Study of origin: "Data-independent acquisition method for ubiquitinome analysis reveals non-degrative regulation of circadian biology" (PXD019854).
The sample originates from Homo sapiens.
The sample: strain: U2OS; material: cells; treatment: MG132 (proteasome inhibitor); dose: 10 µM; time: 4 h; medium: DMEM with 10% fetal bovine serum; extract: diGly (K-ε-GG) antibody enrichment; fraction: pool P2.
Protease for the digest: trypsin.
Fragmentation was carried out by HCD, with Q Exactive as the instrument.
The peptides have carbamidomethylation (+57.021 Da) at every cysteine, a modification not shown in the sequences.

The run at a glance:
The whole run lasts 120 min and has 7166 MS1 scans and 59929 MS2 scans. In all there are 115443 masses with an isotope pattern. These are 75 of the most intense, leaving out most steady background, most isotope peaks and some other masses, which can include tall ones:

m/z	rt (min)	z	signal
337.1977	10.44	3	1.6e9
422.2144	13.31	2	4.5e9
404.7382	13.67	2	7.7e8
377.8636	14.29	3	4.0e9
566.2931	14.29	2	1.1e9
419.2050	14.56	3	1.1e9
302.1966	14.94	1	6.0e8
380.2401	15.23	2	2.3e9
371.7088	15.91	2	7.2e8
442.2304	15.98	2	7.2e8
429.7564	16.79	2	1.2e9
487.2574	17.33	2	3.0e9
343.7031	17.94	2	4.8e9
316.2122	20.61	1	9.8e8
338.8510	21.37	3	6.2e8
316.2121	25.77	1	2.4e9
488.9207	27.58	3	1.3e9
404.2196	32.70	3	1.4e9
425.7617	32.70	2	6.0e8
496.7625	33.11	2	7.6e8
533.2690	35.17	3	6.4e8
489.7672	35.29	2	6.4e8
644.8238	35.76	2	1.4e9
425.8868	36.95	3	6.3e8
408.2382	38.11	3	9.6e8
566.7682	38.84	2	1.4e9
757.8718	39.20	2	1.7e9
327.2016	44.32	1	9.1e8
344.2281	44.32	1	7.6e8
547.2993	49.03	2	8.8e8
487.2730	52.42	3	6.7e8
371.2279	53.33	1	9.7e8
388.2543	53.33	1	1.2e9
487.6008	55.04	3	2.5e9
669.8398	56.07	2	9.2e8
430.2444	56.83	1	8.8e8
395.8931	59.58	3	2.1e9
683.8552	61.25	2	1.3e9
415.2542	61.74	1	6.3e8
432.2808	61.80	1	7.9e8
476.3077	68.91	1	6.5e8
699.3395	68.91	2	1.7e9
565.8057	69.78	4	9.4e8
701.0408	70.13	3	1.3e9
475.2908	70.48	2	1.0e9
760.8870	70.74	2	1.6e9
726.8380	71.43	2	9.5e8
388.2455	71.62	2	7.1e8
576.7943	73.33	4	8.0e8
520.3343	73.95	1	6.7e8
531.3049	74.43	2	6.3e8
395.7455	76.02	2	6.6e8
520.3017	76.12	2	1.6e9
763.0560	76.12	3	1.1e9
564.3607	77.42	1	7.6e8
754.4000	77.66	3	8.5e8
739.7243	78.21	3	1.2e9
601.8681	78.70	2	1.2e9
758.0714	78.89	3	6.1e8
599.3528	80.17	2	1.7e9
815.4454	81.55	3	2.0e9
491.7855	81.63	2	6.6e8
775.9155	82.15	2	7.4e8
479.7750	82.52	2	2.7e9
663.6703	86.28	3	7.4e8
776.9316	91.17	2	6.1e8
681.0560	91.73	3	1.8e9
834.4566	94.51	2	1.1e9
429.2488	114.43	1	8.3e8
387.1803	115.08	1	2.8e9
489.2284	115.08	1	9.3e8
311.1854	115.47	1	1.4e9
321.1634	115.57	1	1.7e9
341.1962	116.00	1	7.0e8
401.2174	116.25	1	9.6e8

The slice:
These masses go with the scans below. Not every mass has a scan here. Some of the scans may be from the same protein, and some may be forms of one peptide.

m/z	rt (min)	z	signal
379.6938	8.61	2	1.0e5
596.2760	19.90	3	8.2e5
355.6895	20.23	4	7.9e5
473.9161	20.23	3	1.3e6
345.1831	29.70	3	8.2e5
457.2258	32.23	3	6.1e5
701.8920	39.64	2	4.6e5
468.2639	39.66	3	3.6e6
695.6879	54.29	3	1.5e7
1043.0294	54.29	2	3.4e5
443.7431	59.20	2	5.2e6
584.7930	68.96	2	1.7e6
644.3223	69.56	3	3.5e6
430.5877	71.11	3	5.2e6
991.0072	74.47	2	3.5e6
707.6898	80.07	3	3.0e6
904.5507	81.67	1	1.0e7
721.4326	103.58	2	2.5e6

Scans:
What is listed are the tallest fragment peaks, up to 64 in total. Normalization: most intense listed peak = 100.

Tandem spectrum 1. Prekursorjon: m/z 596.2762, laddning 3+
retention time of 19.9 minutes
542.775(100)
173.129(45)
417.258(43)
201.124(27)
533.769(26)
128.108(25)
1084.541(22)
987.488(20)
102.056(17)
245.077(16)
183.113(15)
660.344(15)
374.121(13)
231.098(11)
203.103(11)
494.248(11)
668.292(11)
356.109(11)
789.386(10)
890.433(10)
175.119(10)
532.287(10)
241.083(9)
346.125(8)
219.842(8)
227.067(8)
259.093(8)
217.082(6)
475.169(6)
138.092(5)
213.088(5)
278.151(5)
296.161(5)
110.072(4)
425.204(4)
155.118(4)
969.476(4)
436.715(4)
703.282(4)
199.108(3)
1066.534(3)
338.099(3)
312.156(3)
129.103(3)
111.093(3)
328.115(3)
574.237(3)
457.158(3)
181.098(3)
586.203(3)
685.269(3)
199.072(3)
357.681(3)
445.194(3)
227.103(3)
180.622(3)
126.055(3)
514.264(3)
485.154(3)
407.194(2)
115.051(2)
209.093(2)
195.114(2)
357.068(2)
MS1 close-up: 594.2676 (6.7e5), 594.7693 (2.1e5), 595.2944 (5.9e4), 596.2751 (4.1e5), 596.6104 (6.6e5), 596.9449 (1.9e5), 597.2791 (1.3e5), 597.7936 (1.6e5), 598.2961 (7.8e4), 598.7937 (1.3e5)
ID: VTEDEEPPTEQDK(+114.04)R
Match probability: 99%
Alternatives: none
Explained peaks: [(175.119, "y1+"), (417.258, "y2+"), (532.287, "y3+"), (660.344, "y4+"), (789.386, "y5+"), (890.433, "y6+"), (987.488, "y7+"), (494.248, "y7++"), (1084.541, "y8+"), (542.775, "y8++"), (201.124, "b2+"), (445.194, "b4+"), (574.237, "b5+"), (703.282, "b6+"), (436.715, "y6-H2O++"), (969.476, "y7-H2O+"), (1066.534, "y8-H2O+"), (533.769, "y8-H2O++"), (183.113, "b2-H2O+"), (312.156, "b3-H2O+"), (685.269, "b6-H2O+"), (173.129, "a2+"), (181.098, "int PT-H2O"), (195.114, "int PP"), (199.108, "int PT"), (203.103, "int TE-CO"), (209.093, "int EP-H2O"), (213.088, "int TE-H2O"), (217.082, "int ED-CO"), (227.067, "int ED-H2O"), (227.103, "int EP"), (231.098, "int TE"), (241.083, "int EE-H2O"), (245.077, "int ED"), (259.093, "int EE"), (278.151, "int PPT-H2O"), (296.161, "int PPT"), (328.115, "int TED-H2O"), (346.125, "int TED"), (356.109, "int EDE-H2O"), (374.121, "int EDE"), (425.204, "int EPPT"), (475.169, "int TEDE"), (668.292, "int PPTEQD"), (102.056, "E immonium")]

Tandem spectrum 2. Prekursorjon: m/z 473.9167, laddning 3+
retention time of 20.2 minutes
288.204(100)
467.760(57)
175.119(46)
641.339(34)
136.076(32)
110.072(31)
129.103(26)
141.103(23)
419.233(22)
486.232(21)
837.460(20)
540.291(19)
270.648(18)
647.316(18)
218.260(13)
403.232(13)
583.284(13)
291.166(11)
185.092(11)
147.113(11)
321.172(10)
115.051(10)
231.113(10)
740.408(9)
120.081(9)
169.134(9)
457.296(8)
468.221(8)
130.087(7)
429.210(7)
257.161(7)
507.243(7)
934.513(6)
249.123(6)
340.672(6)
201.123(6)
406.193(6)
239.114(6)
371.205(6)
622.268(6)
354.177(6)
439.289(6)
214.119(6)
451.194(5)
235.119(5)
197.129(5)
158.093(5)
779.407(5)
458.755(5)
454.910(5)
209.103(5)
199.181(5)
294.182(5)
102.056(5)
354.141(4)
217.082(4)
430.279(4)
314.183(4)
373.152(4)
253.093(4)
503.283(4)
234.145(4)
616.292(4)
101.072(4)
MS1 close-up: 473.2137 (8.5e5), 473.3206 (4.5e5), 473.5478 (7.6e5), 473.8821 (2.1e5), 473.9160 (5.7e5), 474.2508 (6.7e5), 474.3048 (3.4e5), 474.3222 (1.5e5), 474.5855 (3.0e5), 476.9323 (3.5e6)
ID: K(+114.04)QDPPVTHDLR
Match probability: 99%
Alternatives: none
Explained peaks: [(175.119, "y1+"), (288.204, "y2+"), (403.232, "y3+"), (540.291, "y4+"), (270.648, "y4++"), (641.339, "y5+"), (321.172, "y5++"), (740.408, "y6+"), (837.460, "y7+"), (419.233, "y7++"), (934.513, "y8+"), (467.760, "y8++"), (371.205, "b2+"), (486.232, "b3+"), (583.284, "b4+"), (340.672, "b5++"), (779.407, "b6+"), (158.093, "y1-NH3+"), (458.755, "y8-H2O++"), (354.177, "b2-NH3+"), (468.221, "b3-H2O+"), (169.134, "int PV-CO"), (197.129, "int PV"), (201.123, "int VT"), (239.114, "int TH"), (253.093, "int HD"), (294.182, "int PPV"), (354.141, "int THD"), (647.316, "int PPVTHD"), (101.072, "Q immonium"), (110.072, "H immonium")]

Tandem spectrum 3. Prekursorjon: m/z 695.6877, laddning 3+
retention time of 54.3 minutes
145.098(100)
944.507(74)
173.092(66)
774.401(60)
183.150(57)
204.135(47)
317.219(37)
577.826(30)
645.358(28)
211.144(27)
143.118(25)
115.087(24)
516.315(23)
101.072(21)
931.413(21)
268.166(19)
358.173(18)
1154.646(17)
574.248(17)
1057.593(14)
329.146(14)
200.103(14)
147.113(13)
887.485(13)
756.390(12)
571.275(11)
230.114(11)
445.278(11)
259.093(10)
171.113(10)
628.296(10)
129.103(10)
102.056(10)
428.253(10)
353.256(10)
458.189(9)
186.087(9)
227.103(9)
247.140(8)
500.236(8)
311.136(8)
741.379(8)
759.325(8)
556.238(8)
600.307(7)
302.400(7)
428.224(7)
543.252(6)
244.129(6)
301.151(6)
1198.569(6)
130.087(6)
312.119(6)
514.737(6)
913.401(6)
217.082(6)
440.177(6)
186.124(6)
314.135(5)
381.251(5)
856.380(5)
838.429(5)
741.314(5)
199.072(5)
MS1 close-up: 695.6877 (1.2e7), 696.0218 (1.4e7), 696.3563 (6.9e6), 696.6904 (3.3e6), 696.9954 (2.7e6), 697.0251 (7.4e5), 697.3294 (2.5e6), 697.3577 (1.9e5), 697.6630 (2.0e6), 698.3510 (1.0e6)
ID: TAGQK(+114.04)DSEPLGIEEAQIGK
Match probability: 99%
Alternatives: none
Explained peaks: [(147.113, "y1+"), (204.135, "y2+"), (317.219, "y3+"), (445.278, "y4+"), (516.315, "y5+"), (645.358, "y6+"), (774.401, "y7+"), (887.485, "y8+"), (944.507, "y9+"), (1057.593, "y10+"), (1154.646, "y11+"), (577.826, "y11++"), (173.092, "b2+"), (230.114, "b3+"), (358.173, "b4+"), (600.307, "b5+"), (931.413, "b8+"), (514.737, "b9++"), (571.275, "b10++"), (1198.569, "b11+"), (129.103, "y1-H2O+"), (130.087, "y1-NH3+"), (186.124, "y2-H2O+"), (428.253, "y4-NH3+"), (756.390, "y7-H2O+"), (913.401, "b8-H2O+"), (145.098, "a2+"), (143.118, "int LG-CO"), (171.113, "int LG"), (183.150, "int PL-CO"), (186.087, "int GQ"), (199.072, "int SE-H2O"), (200.103, "int AQ"), (211.144, "int PL"), (217.082, "int SE"), (227.103, "int EP"), (259.093, "int EE"), (268.166, "int PLG"), (311.136, "int EAQ-H2O"), (314.135, "int SEP"), (329.146, "int EAQ"), (381.251, "int PLGI"), (428.224, "int GQK(+114.04)"), (458.189, "int EEAQ"), (543.252, "int GQK(+114.04)D"), (574.248, "int K(+114.04)DSE"), (101.072, "Q immonium"), (102.056, "E immonium")]

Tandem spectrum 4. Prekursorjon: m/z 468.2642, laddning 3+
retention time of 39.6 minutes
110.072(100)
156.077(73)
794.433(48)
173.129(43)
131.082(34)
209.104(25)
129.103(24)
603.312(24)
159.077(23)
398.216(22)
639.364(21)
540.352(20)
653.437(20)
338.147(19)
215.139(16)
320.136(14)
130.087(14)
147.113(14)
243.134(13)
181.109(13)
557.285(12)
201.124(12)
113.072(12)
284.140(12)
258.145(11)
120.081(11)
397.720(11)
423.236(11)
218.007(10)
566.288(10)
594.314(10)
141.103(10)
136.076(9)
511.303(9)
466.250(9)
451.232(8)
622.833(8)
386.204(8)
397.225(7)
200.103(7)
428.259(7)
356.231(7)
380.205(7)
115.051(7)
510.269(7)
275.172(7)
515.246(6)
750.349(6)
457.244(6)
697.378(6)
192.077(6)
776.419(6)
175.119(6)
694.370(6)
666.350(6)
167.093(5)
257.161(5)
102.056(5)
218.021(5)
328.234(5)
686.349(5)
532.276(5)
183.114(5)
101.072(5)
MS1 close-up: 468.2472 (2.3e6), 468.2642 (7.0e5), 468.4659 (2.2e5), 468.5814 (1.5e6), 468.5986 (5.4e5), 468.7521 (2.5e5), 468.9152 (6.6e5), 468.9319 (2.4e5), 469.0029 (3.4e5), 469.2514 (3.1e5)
ID: K(+114.04)LLALM(+15.99)AQEQK
Match probability: 99%
Alternatives: none
Explained peaks: [(147.113, "y1+"), (275.172, "y2+"), (532.276, "y4+"), (603.312, "y5+"), (750.349, "y6+"), (356.231, "b2+"), (540.352, "b4+"), (653.437, "b5+"), (129.103, "y1-H2O+"), (130.087, "y1-NH3+"), (257.161, "y2-H2O+"), (258.145, "y2-NH3+"), (386.204, "y3-H2O+"), (515.246, "y4-NH3+"), (686.349, "y6-CH4SO+"), (328.234, "a2+"), (101.072, "Q immonium"), (102.056, "E immonium")]

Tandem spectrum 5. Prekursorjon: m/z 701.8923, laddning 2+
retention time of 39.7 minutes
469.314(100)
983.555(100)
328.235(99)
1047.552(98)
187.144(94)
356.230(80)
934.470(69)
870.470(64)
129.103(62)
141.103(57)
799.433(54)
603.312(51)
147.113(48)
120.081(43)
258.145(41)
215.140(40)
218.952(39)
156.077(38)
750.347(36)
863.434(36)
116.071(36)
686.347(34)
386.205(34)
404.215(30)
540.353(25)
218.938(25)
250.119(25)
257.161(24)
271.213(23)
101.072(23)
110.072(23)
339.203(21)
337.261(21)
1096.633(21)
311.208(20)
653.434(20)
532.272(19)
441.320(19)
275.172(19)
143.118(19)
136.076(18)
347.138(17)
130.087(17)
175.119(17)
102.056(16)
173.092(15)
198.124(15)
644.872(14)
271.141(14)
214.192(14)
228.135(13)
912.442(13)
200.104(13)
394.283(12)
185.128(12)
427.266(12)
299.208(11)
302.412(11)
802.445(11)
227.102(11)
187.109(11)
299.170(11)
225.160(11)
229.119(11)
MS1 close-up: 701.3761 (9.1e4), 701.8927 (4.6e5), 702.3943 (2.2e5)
Same neutral mass as scan 4, at another charge and at about the same time. Shared peaks include that scan's b2+, b4+, b5+, y1+, y2+, y4+, y5+ and y6+.
ID: K(+114.04)LLALM(+15.99)AQEQK
Match probability: 99%
Alternatives: none
Explained peaks: [(147.113, "y1+"), (275.172, "y2+"), (404.215, "y3+"), (532.272, "y4+"), (603.312, "y5+"), (750.347, "y6+"), (863.434, "y7+"), (934.470, "y8+"), (1047.552, "y9+"), (356.230, "b2+"), (469.314, "b3+"), (540.353, "b4+"), (653.434, "b5+"), (129.103, "y1-H2O+"), (130.087, "y1-NH3+"), (257.161, "y2-H2O+"), (258.145, "y2-NH3+"), (386.205, "y3-H2O+"), (686.347, "y6-CH4SO+"), (799.433, "y7-CH4SO+"), (870.470, "y8-CH4SO+"), (983.555, "y9-CH4SO+"), (1096.633, "y10-CH4SO+"), (339.203, "b2-NH3+"), (328.235, "a2+"), (441.320, "a3+"), (185.128, "int LA"), (200.104, "int AQ"), (347.138, "int M(+15.99)AQ"), (101.072, "Q immonium"), (102.056, "E immonium")]

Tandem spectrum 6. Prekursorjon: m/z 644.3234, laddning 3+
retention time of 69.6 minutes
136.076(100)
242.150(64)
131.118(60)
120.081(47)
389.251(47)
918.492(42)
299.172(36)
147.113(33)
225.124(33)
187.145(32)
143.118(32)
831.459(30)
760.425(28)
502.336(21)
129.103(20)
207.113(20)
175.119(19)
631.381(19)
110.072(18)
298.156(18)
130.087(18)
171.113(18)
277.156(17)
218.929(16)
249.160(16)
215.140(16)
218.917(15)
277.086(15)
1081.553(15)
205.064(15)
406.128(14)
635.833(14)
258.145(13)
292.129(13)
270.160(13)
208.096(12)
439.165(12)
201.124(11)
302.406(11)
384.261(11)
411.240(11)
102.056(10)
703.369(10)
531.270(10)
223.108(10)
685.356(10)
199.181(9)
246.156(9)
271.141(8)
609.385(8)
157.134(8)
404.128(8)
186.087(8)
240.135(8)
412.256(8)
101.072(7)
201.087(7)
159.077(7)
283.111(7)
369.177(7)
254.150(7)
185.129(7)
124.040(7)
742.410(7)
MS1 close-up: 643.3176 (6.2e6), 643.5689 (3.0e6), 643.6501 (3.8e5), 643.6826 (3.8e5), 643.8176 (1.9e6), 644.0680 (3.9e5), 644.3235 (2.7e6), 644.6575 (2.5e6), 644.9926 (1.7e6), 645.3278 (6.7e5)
ID: LQGISFGM(+15.99)YSAEELK(+114.04)K
Match probability: 99%
Alternatives: none
Explained peaks: [(147.113, "y1+"), (389.251, "y2+"), (502.336, "y3+"), (631.381, "y4+"), (760.425, "y5+"), (831.459, "y6+"), (918.492, "y7+"), (1081.553, "y8+"), (242.150, "b2+"), (299.172, "b3+"), (412.256, "b4+"), (129.103, "y1-H2O+"), (130.087, "y1-NH3+"), (742.410, "y5-H2O+"), (225.124, "b2-NH3+"), (384.261, "a4+"), (143.118, "int GI-CO"), (159.077, "int SA"), (171.113, "int GI"), (186.087, "int QG"), (201.087, "int AE"), (201.124, "int IS"), (205.064, "int GM(+15.99)"), (240.135, "int GIS-H2O"), (258.145, "int GIS"), (292.129, "int SFG"), (439.165, "int SFGM(+15.99)"), (101.072, "Q immonium"), (102.056, "E immonium"), (120.081, "F immonium"), (136.076, "Y immonium")]

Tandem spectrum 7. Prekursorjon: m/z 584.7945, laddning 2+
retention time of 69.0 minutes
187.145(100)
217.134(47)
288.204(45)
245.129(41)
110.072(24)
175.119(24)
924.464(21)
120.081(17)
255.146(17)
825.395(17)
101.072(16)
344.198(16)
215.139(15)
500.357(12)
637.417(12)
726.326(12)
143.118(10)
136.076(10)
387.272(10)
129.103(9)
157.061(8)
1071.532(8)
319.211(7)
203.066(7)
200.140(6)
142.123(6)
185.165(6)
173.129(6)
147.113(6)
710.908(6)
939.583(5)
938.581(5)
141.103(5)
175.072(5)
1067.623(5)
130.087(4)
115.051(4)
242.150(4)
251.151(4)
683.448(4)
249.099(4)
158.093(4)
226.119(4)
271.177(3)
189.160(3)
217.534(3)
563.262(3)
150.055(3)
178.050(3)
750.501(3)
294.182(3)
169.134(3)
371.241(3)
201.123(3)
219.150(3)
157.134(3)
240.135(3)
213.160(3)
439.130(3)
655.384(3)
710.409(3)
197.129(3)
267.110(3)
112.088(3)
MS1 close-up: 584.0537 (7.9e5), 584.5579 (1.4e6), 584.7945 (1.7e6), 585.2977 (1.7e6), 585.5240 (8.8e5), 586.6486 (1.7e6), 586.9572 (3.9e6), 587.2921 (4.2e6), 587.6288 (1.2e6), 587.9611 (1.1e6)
ID: PFVVYCDIR
Match probability: 99%
Alternatives: none
Explained peaks: [(175.119, "y1+"), (288.204, "y2+"), (563.262, "y4+"), (726.326, "y5+"), (825.395, "y6+"), (924.464, "y7+"), (1071.532, "y8+"), (245.129, "b2+"), (344.198, "b3+"), (158.093, "y1-NH3+"), (271.177, "y2-NH3+"), (217.134, "a2+"), (439.130, "int YCD"), (112.088, "R-NH3 immonium"), (120.081, "F immonium"), (136.076, "Y immonium")]

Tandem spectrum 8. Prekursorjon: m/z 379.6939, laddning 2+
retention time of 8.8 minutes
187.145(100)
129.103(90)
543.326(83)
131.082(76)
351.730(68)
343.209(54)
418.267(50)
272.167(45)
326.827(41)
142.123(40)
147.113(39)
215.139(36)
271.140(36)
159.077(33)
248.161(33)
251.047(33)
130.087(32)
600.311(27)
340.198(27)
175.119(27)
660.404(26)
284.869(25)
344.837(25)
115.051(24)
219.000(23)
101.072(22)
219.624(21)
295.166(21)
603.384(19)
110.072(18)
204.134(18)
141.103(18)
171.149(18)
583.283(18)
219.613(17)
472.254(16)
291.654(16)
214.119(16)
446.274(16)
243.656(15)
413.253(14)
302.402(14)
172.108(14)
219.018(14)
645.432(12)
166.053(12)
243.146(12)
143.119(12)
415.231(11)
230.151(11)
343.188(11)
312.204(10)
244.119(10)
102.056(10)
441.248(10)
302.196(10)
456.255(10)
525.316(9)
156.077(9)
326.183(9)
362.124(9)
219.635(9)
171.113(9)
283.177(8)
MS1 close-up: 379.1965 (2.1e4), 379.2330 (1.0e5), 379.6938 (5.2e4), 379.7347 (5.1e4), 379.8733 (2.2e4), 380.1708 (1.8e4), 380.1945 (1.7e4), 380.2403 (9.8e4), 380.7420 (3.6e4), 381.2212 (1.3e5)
ID: SAQEPAR
Match probability: 50%
Alternatives: none
Explained peaks: [(175.119, "y1+"), (343.209, "y3+"), (472.254, "y4+"), (600.311, "y5+"), (159.077, "b2+"), (326.183, "y3-NH3+"), (583.283, "y5-NH3+"), (291.654, "y5-H2O++"), (131.082, "a2+"), (101.072, "Q immonium"), (102.056, "E immonium")]

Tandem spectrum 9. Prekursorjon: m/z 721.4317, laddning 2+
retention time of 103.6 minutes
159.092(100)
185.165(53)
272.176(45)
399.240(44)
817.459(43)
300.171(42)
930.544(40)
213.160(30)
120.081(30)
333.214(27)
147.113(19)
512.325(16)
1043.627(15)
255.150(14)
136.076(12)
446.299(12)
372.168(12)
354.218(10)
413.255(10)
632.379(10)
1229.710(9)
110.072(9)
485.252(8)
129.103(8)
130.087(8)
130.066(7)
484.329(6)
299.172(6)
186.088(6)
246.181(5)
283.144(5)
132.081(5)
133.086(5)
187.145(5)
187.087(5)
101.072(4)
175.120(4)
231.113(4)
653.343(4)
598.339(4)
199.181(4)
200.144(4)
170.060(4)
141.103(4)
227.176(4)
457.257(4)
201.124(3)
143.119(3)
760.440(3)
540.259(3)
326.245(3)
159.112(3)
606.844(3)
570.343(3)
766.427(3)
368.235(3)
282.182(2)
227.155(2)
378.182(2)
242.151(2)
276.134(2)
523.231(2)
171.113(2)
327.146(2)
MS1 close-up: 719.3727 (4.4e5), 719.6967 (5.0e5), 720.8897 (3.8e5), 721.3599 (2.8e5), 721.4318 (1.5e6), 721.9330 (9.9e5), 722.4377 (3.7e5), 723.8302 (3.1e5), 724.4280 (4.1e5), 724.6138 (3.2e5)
ID: VIWLIGQWISVK
Match probability: 99%
Alternatives: none
Explained peaks: [(147.113, "y1+"), (246.181, "y2+"), (333.214, "y3+"), (446.299, "y4+"), (632.379, "y5+"), (760.440, "y6+"), (817.459, "y7+"), (930.544, "y8+"), (1043.627, "y9+"), (1229.710, "y10+"), (213.160, "b2+"), (399.240, "b3+"), (512.325, "b4+"), (129.103, "y1-H2O+"), (130.087, "y1-NH3+"), (606.844, "y10-NH3++"), (185.165, "a2+"), (484.329, "a4+"), (143.119, "int IG-CO"), (171.113, "int IG"), (186.088, "int GQ"), (199.181, "int LI-CO"), (201.124, "int IS"), (227.176, "int LI"), (272.176, "int IW-CO"), (299.172, "int IGQ"), (300.171, "int IW"), (372.168, "int GQW"), (413.255, "int IWL"), (485.252, "int IGQW"), (101.072, "Q immonium"), (159.092, "W immonium")]

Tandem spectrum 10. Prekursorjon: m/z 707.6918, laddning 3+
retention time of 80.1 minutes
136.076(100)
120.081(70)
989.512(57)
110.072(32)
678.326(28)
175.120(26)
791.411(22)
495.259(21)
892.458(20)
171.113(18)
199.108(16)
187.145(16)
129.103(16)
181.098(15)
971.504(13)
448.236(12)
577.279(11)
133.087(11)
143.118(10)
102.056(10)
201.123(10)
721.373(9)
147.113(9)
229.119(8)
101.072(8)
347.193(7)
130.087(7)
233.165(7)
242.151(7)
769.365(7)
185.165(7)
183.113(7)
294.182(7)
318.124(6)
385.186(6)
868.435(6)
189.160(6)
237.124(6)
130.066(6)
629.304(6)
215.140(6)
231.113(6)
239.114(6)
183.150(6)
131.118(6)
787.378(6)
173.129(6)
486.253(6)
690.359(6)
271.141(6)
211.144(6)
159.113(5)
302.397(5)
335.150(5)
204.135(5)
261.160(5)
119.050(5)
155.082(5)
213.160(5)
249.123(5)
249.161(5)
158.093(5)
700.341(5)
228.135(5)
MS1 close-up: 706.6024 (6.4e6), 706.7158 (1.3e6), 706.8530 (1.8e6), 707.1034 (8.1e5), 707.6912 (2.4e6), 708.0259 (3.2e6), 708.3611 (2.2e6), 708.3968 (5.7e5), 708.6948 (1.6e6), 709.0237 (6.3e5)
ID: IK(+114.04)M(+15.99)AFFTYPTLTEICR
Match probability: 99%
Alternatives: none
Explained peaks: [(175.120, "y1+"), (335.150, "y2+"), (448.236, "y3+"), (577.279, "y4+"), (678.326, "y5+"), (791.411, "y6+"), (892.458, "y7+"), (989.512, "y8+"), (495.259, "y8++"), (721.373, "b5+"), (868.435, "b6+"), (158.093, "y1-NH3+"), (318.124, "y2-NH3+"), (971.504, "y8-H2O+"), (486.253, "y8-H2O++"), (171.113, "int PT-CO"), (181.098, "int PT-H2O"), (187.145, "int TL-CO"), (199.108, "int PT"), (215.140, "int TL"), (231.113, "int FT-H2O"), (249.123, "int FT"), (102.056, "E immonium"), (120.081, "F immonium"), (136.076, "Y immonium")]

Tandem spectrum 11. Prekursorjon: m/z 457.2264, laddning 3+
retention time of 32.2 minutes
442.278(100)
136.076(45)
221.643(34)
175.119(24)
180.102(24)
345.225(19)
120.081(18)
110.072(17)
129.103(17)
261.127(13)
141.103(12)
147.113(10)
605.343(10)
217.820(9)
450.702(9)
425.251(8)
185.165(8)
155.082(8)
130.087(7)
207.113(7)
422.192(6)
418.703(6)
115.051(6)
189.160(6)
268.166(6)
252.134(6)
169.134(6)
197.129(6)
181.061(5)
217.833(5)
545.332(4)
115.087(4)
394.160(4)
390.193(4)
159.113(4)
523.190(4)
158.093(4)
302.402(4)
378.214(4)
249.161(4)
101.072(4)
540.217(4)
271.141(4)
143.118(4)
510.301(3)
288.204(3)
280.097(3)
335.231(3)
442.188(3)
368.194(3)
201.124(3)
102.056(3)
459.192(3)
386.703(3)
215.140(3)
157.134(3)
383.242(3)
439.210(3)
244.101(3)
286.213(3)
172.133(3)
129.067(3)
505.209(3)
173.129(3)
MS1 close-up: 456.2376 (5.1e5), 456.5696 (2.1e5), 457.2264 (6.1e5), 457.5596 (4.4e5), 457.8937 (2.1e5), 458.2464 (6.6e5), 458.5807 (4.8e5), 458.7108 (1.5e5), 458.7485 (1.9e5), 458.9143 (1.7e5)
ID: LM(+15.99)M(+15.99)DK(+114.04)YPGIR
Match probability: 99%
Alternatives: none
Explained peaks: [(175.119, "y1+"), (288.204, "y2+"), (345.225, "y3+"), (442.278, "y4+"), (221.643, "y4++"), (605.343, "y5+"), (261.127, "b2+"), (523.190, "b4+"), (158.093, "y1-NH3+"), (425.251, "y4-NH3+"), (197.129, "b2-CH4SO+"), (459.192, "b4-CH4SO+"), (155.082, "int PG"), (268.166, "int PGI"), (505.209, "int M(+15.99)DK(+114.04)"), (136.076, "Y immonium")]

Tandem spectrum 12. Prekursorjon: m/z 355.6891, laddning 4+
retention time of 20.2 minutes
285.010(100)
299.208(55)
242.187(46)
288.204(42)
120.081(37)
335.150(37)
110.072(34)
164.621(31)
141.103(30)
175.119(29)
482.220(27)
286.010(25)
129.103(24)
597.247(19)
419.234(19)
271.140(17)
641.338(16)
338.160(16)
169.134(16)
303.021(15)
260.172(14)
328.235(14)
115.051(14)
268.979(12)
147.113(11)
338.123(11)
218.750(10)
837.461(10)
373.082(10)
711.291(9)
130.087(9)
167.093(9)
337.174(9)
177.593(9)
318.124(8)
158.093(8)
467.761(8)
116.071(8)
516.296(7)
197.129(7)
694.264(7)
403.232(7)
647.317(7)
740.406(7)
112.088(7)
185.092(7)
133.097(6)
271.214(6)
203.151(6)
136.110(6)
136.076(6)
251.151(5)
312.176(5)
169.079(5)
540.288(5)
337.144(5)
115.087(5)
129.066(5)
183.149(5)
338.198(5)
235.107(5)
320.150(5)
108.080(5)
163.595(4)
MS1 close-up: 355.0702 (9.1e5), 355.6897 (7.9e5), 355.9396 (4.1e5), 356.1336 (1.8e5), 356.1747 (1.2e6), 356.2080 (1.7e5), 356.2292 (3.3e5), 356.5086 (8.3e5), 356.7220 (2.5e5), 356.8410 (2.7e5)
The same neutral mass as scan 2, at another charge and at about the same time. The peaks in common include that scan's y2+, y3+, y4+, y5+, y6+, y7+, y7++ and y8++.
ID: K(+114.04)QDPPVTHDLR
Match probability: 99%
Alternatives: none
Explained peaks: [(175.119, "y1+"), (288.204, "y2+"), (403.232, "y3+"), (540.288, "y4+"), (641.338, "y5+"), (740.406, "y6+"), (837.461, "y7+"), (419.234, "y7++"), (467.761, "y8++"), (312.176, "y8+++"), (158.093, "y1-NH3+"), (177.593, "b2-NH3++"), (235.107, "b3-NH3++"), (647.317, "int PPVTHD"), (110.072, "H immonium"), (112.088, "R-NH3 immonium")]

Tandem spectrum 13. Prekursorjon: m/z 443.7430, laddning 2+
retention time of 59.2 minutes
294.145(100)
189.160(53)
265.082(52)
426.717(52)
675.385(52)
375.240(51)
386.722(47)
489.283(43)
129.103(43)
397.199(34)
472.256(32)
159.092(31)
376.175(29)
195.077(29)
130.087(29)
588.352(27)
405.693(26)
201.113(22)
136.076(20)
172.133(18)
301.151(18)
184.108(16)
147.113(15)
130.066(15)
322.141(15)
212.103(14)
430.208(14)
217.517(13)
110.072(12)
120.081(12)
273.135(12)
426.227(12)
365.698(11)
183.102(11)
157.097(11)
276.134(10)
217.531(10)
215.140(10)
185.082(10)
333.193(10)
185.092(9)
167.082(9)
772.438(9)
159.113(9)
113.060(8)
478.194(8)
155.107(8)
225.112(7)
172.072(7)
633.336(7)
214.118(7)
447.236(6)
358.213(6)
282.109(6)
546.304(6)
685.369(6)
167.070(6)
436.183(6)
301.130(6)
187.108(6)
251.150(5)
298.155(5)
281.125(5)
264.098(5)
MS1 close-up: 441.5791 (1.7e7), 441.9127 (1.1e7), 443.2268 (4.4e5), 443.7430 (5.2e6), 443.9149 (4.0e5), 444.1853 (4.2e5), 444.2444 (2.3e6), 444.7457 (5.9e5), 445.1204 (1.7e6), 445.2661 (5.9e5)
ID: NPDGKSIR
Match probability: 25%
Alternatives: none
Explained peaks: [(375.240, "y3+"), (675.385, "y6+"), (772.438, "y7+"), (386.722, "y7++"), (212.103, "b2+"), (358.213, "y3-NH3+"), (195.077, "b2-NH3+"), (184.108, "a2+")]

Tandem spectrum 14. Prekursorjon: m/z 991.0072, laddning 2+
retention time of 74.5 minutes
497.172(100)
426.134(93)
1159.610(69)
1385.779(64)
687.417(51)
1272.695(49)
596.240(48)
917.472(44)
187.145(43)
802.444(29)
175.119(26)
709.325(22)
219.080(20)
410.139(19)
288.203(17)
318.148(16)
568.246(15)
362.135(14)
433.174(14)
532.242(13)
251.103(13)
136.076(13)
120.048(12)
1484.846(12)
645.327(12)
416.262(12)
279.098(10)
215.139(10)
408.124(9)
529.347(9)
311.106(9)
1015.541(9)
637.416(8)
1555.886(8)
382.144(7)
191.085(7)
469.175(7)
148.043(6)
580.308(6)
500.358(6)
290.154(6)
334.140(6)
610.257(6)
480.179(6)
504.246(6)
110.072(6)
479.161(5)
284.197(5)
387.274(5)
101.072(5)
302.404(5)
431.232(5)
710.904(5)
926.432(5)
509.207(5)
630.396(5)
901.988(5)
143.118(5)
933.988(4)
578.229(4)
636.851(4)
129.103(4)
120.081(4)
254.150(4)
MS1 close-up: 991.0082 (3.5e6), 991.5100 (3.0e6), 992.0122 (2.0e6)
ID: DYM(+15.99)AVLIK(+114.04)DDGTLQLR
Match probability: 99%
Alternatives: none
Explained peaks: [(175.119, "y1+"), (288.203, "y2+"), (416.262, "y3+"), (529.347, "y4+"), (630.396, "y5+"), (687.417, "y6+"), (802.444, "y7+"), (917.472, "y8+"), (1159.610, "y9+"), (580.308, "y9++"), (1272.695, "y10+"), (636.851, "y10++"), (1385.779, "y11+"), (1484.846, "y12+"), (1555.886, "y13+"), (279.098, "b2+"), (426.134, "b3+"), (497.172, "b4+"), (596.240, "b5+"), (709.325, "b6+"), (362.135, "b3-CH4SO+"), (408.124, "b3-H2O+"), (433.174, "b4-CH4SO+"), (479.161, "b4-H2O+"), (532.242, "b5-CH4SO+"), (578.229, "b5-H2O+"), (645.327, "b6-CH4SO+"), (251.103, "a2+"), (469.175, "a4+"), (568.246, "a5+"), (187.145, "int TL-CO"), (191.085, "int M(+15.99)A-CO"), (215.139, "int TL"), (219.080, "int M(+15.99)A"), (284.197, "int AVL"), (311.106, "int YM(+15.99)"), (318.148, "int M(+15.99)AV"), (382.144, "int YM(+15.99)A"), (431.232, "int M(+15.99)AVL"), (101.072, "Q immonium"), (136.076, "Y immonium")]

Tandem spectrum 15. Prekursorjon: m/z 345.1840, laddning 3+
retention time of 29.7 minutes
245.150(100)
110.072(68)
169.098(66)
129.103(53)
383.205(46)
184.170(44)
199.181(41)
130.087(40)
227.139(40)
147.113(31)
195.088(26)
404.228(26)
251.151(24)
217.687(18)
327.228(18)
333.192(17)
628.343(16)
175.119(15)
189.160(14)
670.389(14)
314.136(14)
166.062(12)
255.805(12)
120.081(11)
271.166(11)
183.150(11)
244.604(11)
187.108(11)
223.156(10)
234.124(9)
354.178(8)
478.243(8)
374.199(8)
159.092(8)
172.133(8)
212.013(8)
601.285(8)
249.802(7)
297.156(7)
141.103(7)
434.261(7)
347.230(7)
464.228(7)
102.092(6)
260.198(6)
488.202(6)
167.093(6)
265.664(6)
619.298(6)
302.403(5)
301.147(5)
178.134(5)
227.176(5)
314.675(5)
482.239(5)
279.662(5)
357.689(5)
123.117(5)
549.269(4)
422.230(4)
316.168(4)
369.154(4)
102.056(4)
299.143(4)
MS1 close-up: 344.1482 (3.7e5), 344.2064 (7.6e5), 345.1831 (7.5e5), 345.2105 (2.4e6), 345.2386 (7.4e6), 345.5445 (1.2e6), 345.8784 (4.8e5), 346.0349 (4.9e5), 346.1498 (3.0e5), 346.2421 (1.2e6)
ID: unassigned

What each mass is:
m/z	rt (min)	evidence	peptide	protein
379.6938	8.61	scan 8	SAQEPAR (uncertain)	DNAJB1, if the peptide is right
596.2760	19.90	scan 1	VTEDEEPPTEQDK(+114.04)R	IPO11
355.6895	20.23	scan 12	K(+114.04)QDPPVTHDLR	DNAJB1
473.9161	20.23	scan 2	K(+114.04)QDPPVTHDLR	DNAJB1
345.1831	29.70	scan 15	unknown	-
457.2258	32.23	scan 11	LM(+15.99)M(+15.99)DK(+114.04)YPGIR	POLR1A
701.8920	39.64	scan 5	K(+114.04)LLALM(+15.99)AQEQK	POLR1A
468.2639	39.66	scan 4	K(+114.04)LLALM(+15.99)AQEQK	POLR1A
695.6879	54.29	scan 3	TAGQK(+114.04)DSEPLGIEEAQIGK	POLR1A
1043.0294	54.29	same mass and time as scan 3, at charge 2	TAGQK(+114.04)DSEPLGIEEAQIGK	POLR1A
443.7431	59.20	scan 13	NPDGKSIR (only a guess)	DNAJB1, if the peptide is right
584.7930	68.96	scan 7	PFVVYCDIR	CNTNAP1
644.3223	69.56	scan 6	LQGISFGM(+15.99)YSAEELK(+114.04)K	POLR1A
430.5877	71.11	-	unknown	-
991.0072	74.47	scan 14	DYM(+15.99)AVLIK(+114.04)DDGTLQLR	CNTNAP1
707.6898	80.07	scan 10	IK(+114.04)M(+15.99)AFFTYPTLTEICR	IPO11
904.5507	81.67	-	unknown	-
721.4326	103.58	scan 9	VIWLIGQWISVK	IPO11

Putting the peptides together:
- Scans 1, 9 and 10: 3 peptides of Importin-11 (IPO11, Q9UI26). These scans cover residues 352-367, 496-507 and 905-918 of its 975 residues.
- Scans 3, 4, 5, 6 and 11: 4 peptides of DNA-directed RNA polymerase I subunit RPA1 (POLR1A, O95602). These scans cover residues 12-27, 234-252, 340-350 and 409-418 of its 1720 residues.
- Scans 7 and 14: 2 peptides of Contactin-associated protein 1 (CNTNAP1, P78357). These scans cover residues 610-618 and 1106-1121 of its 1384 residues.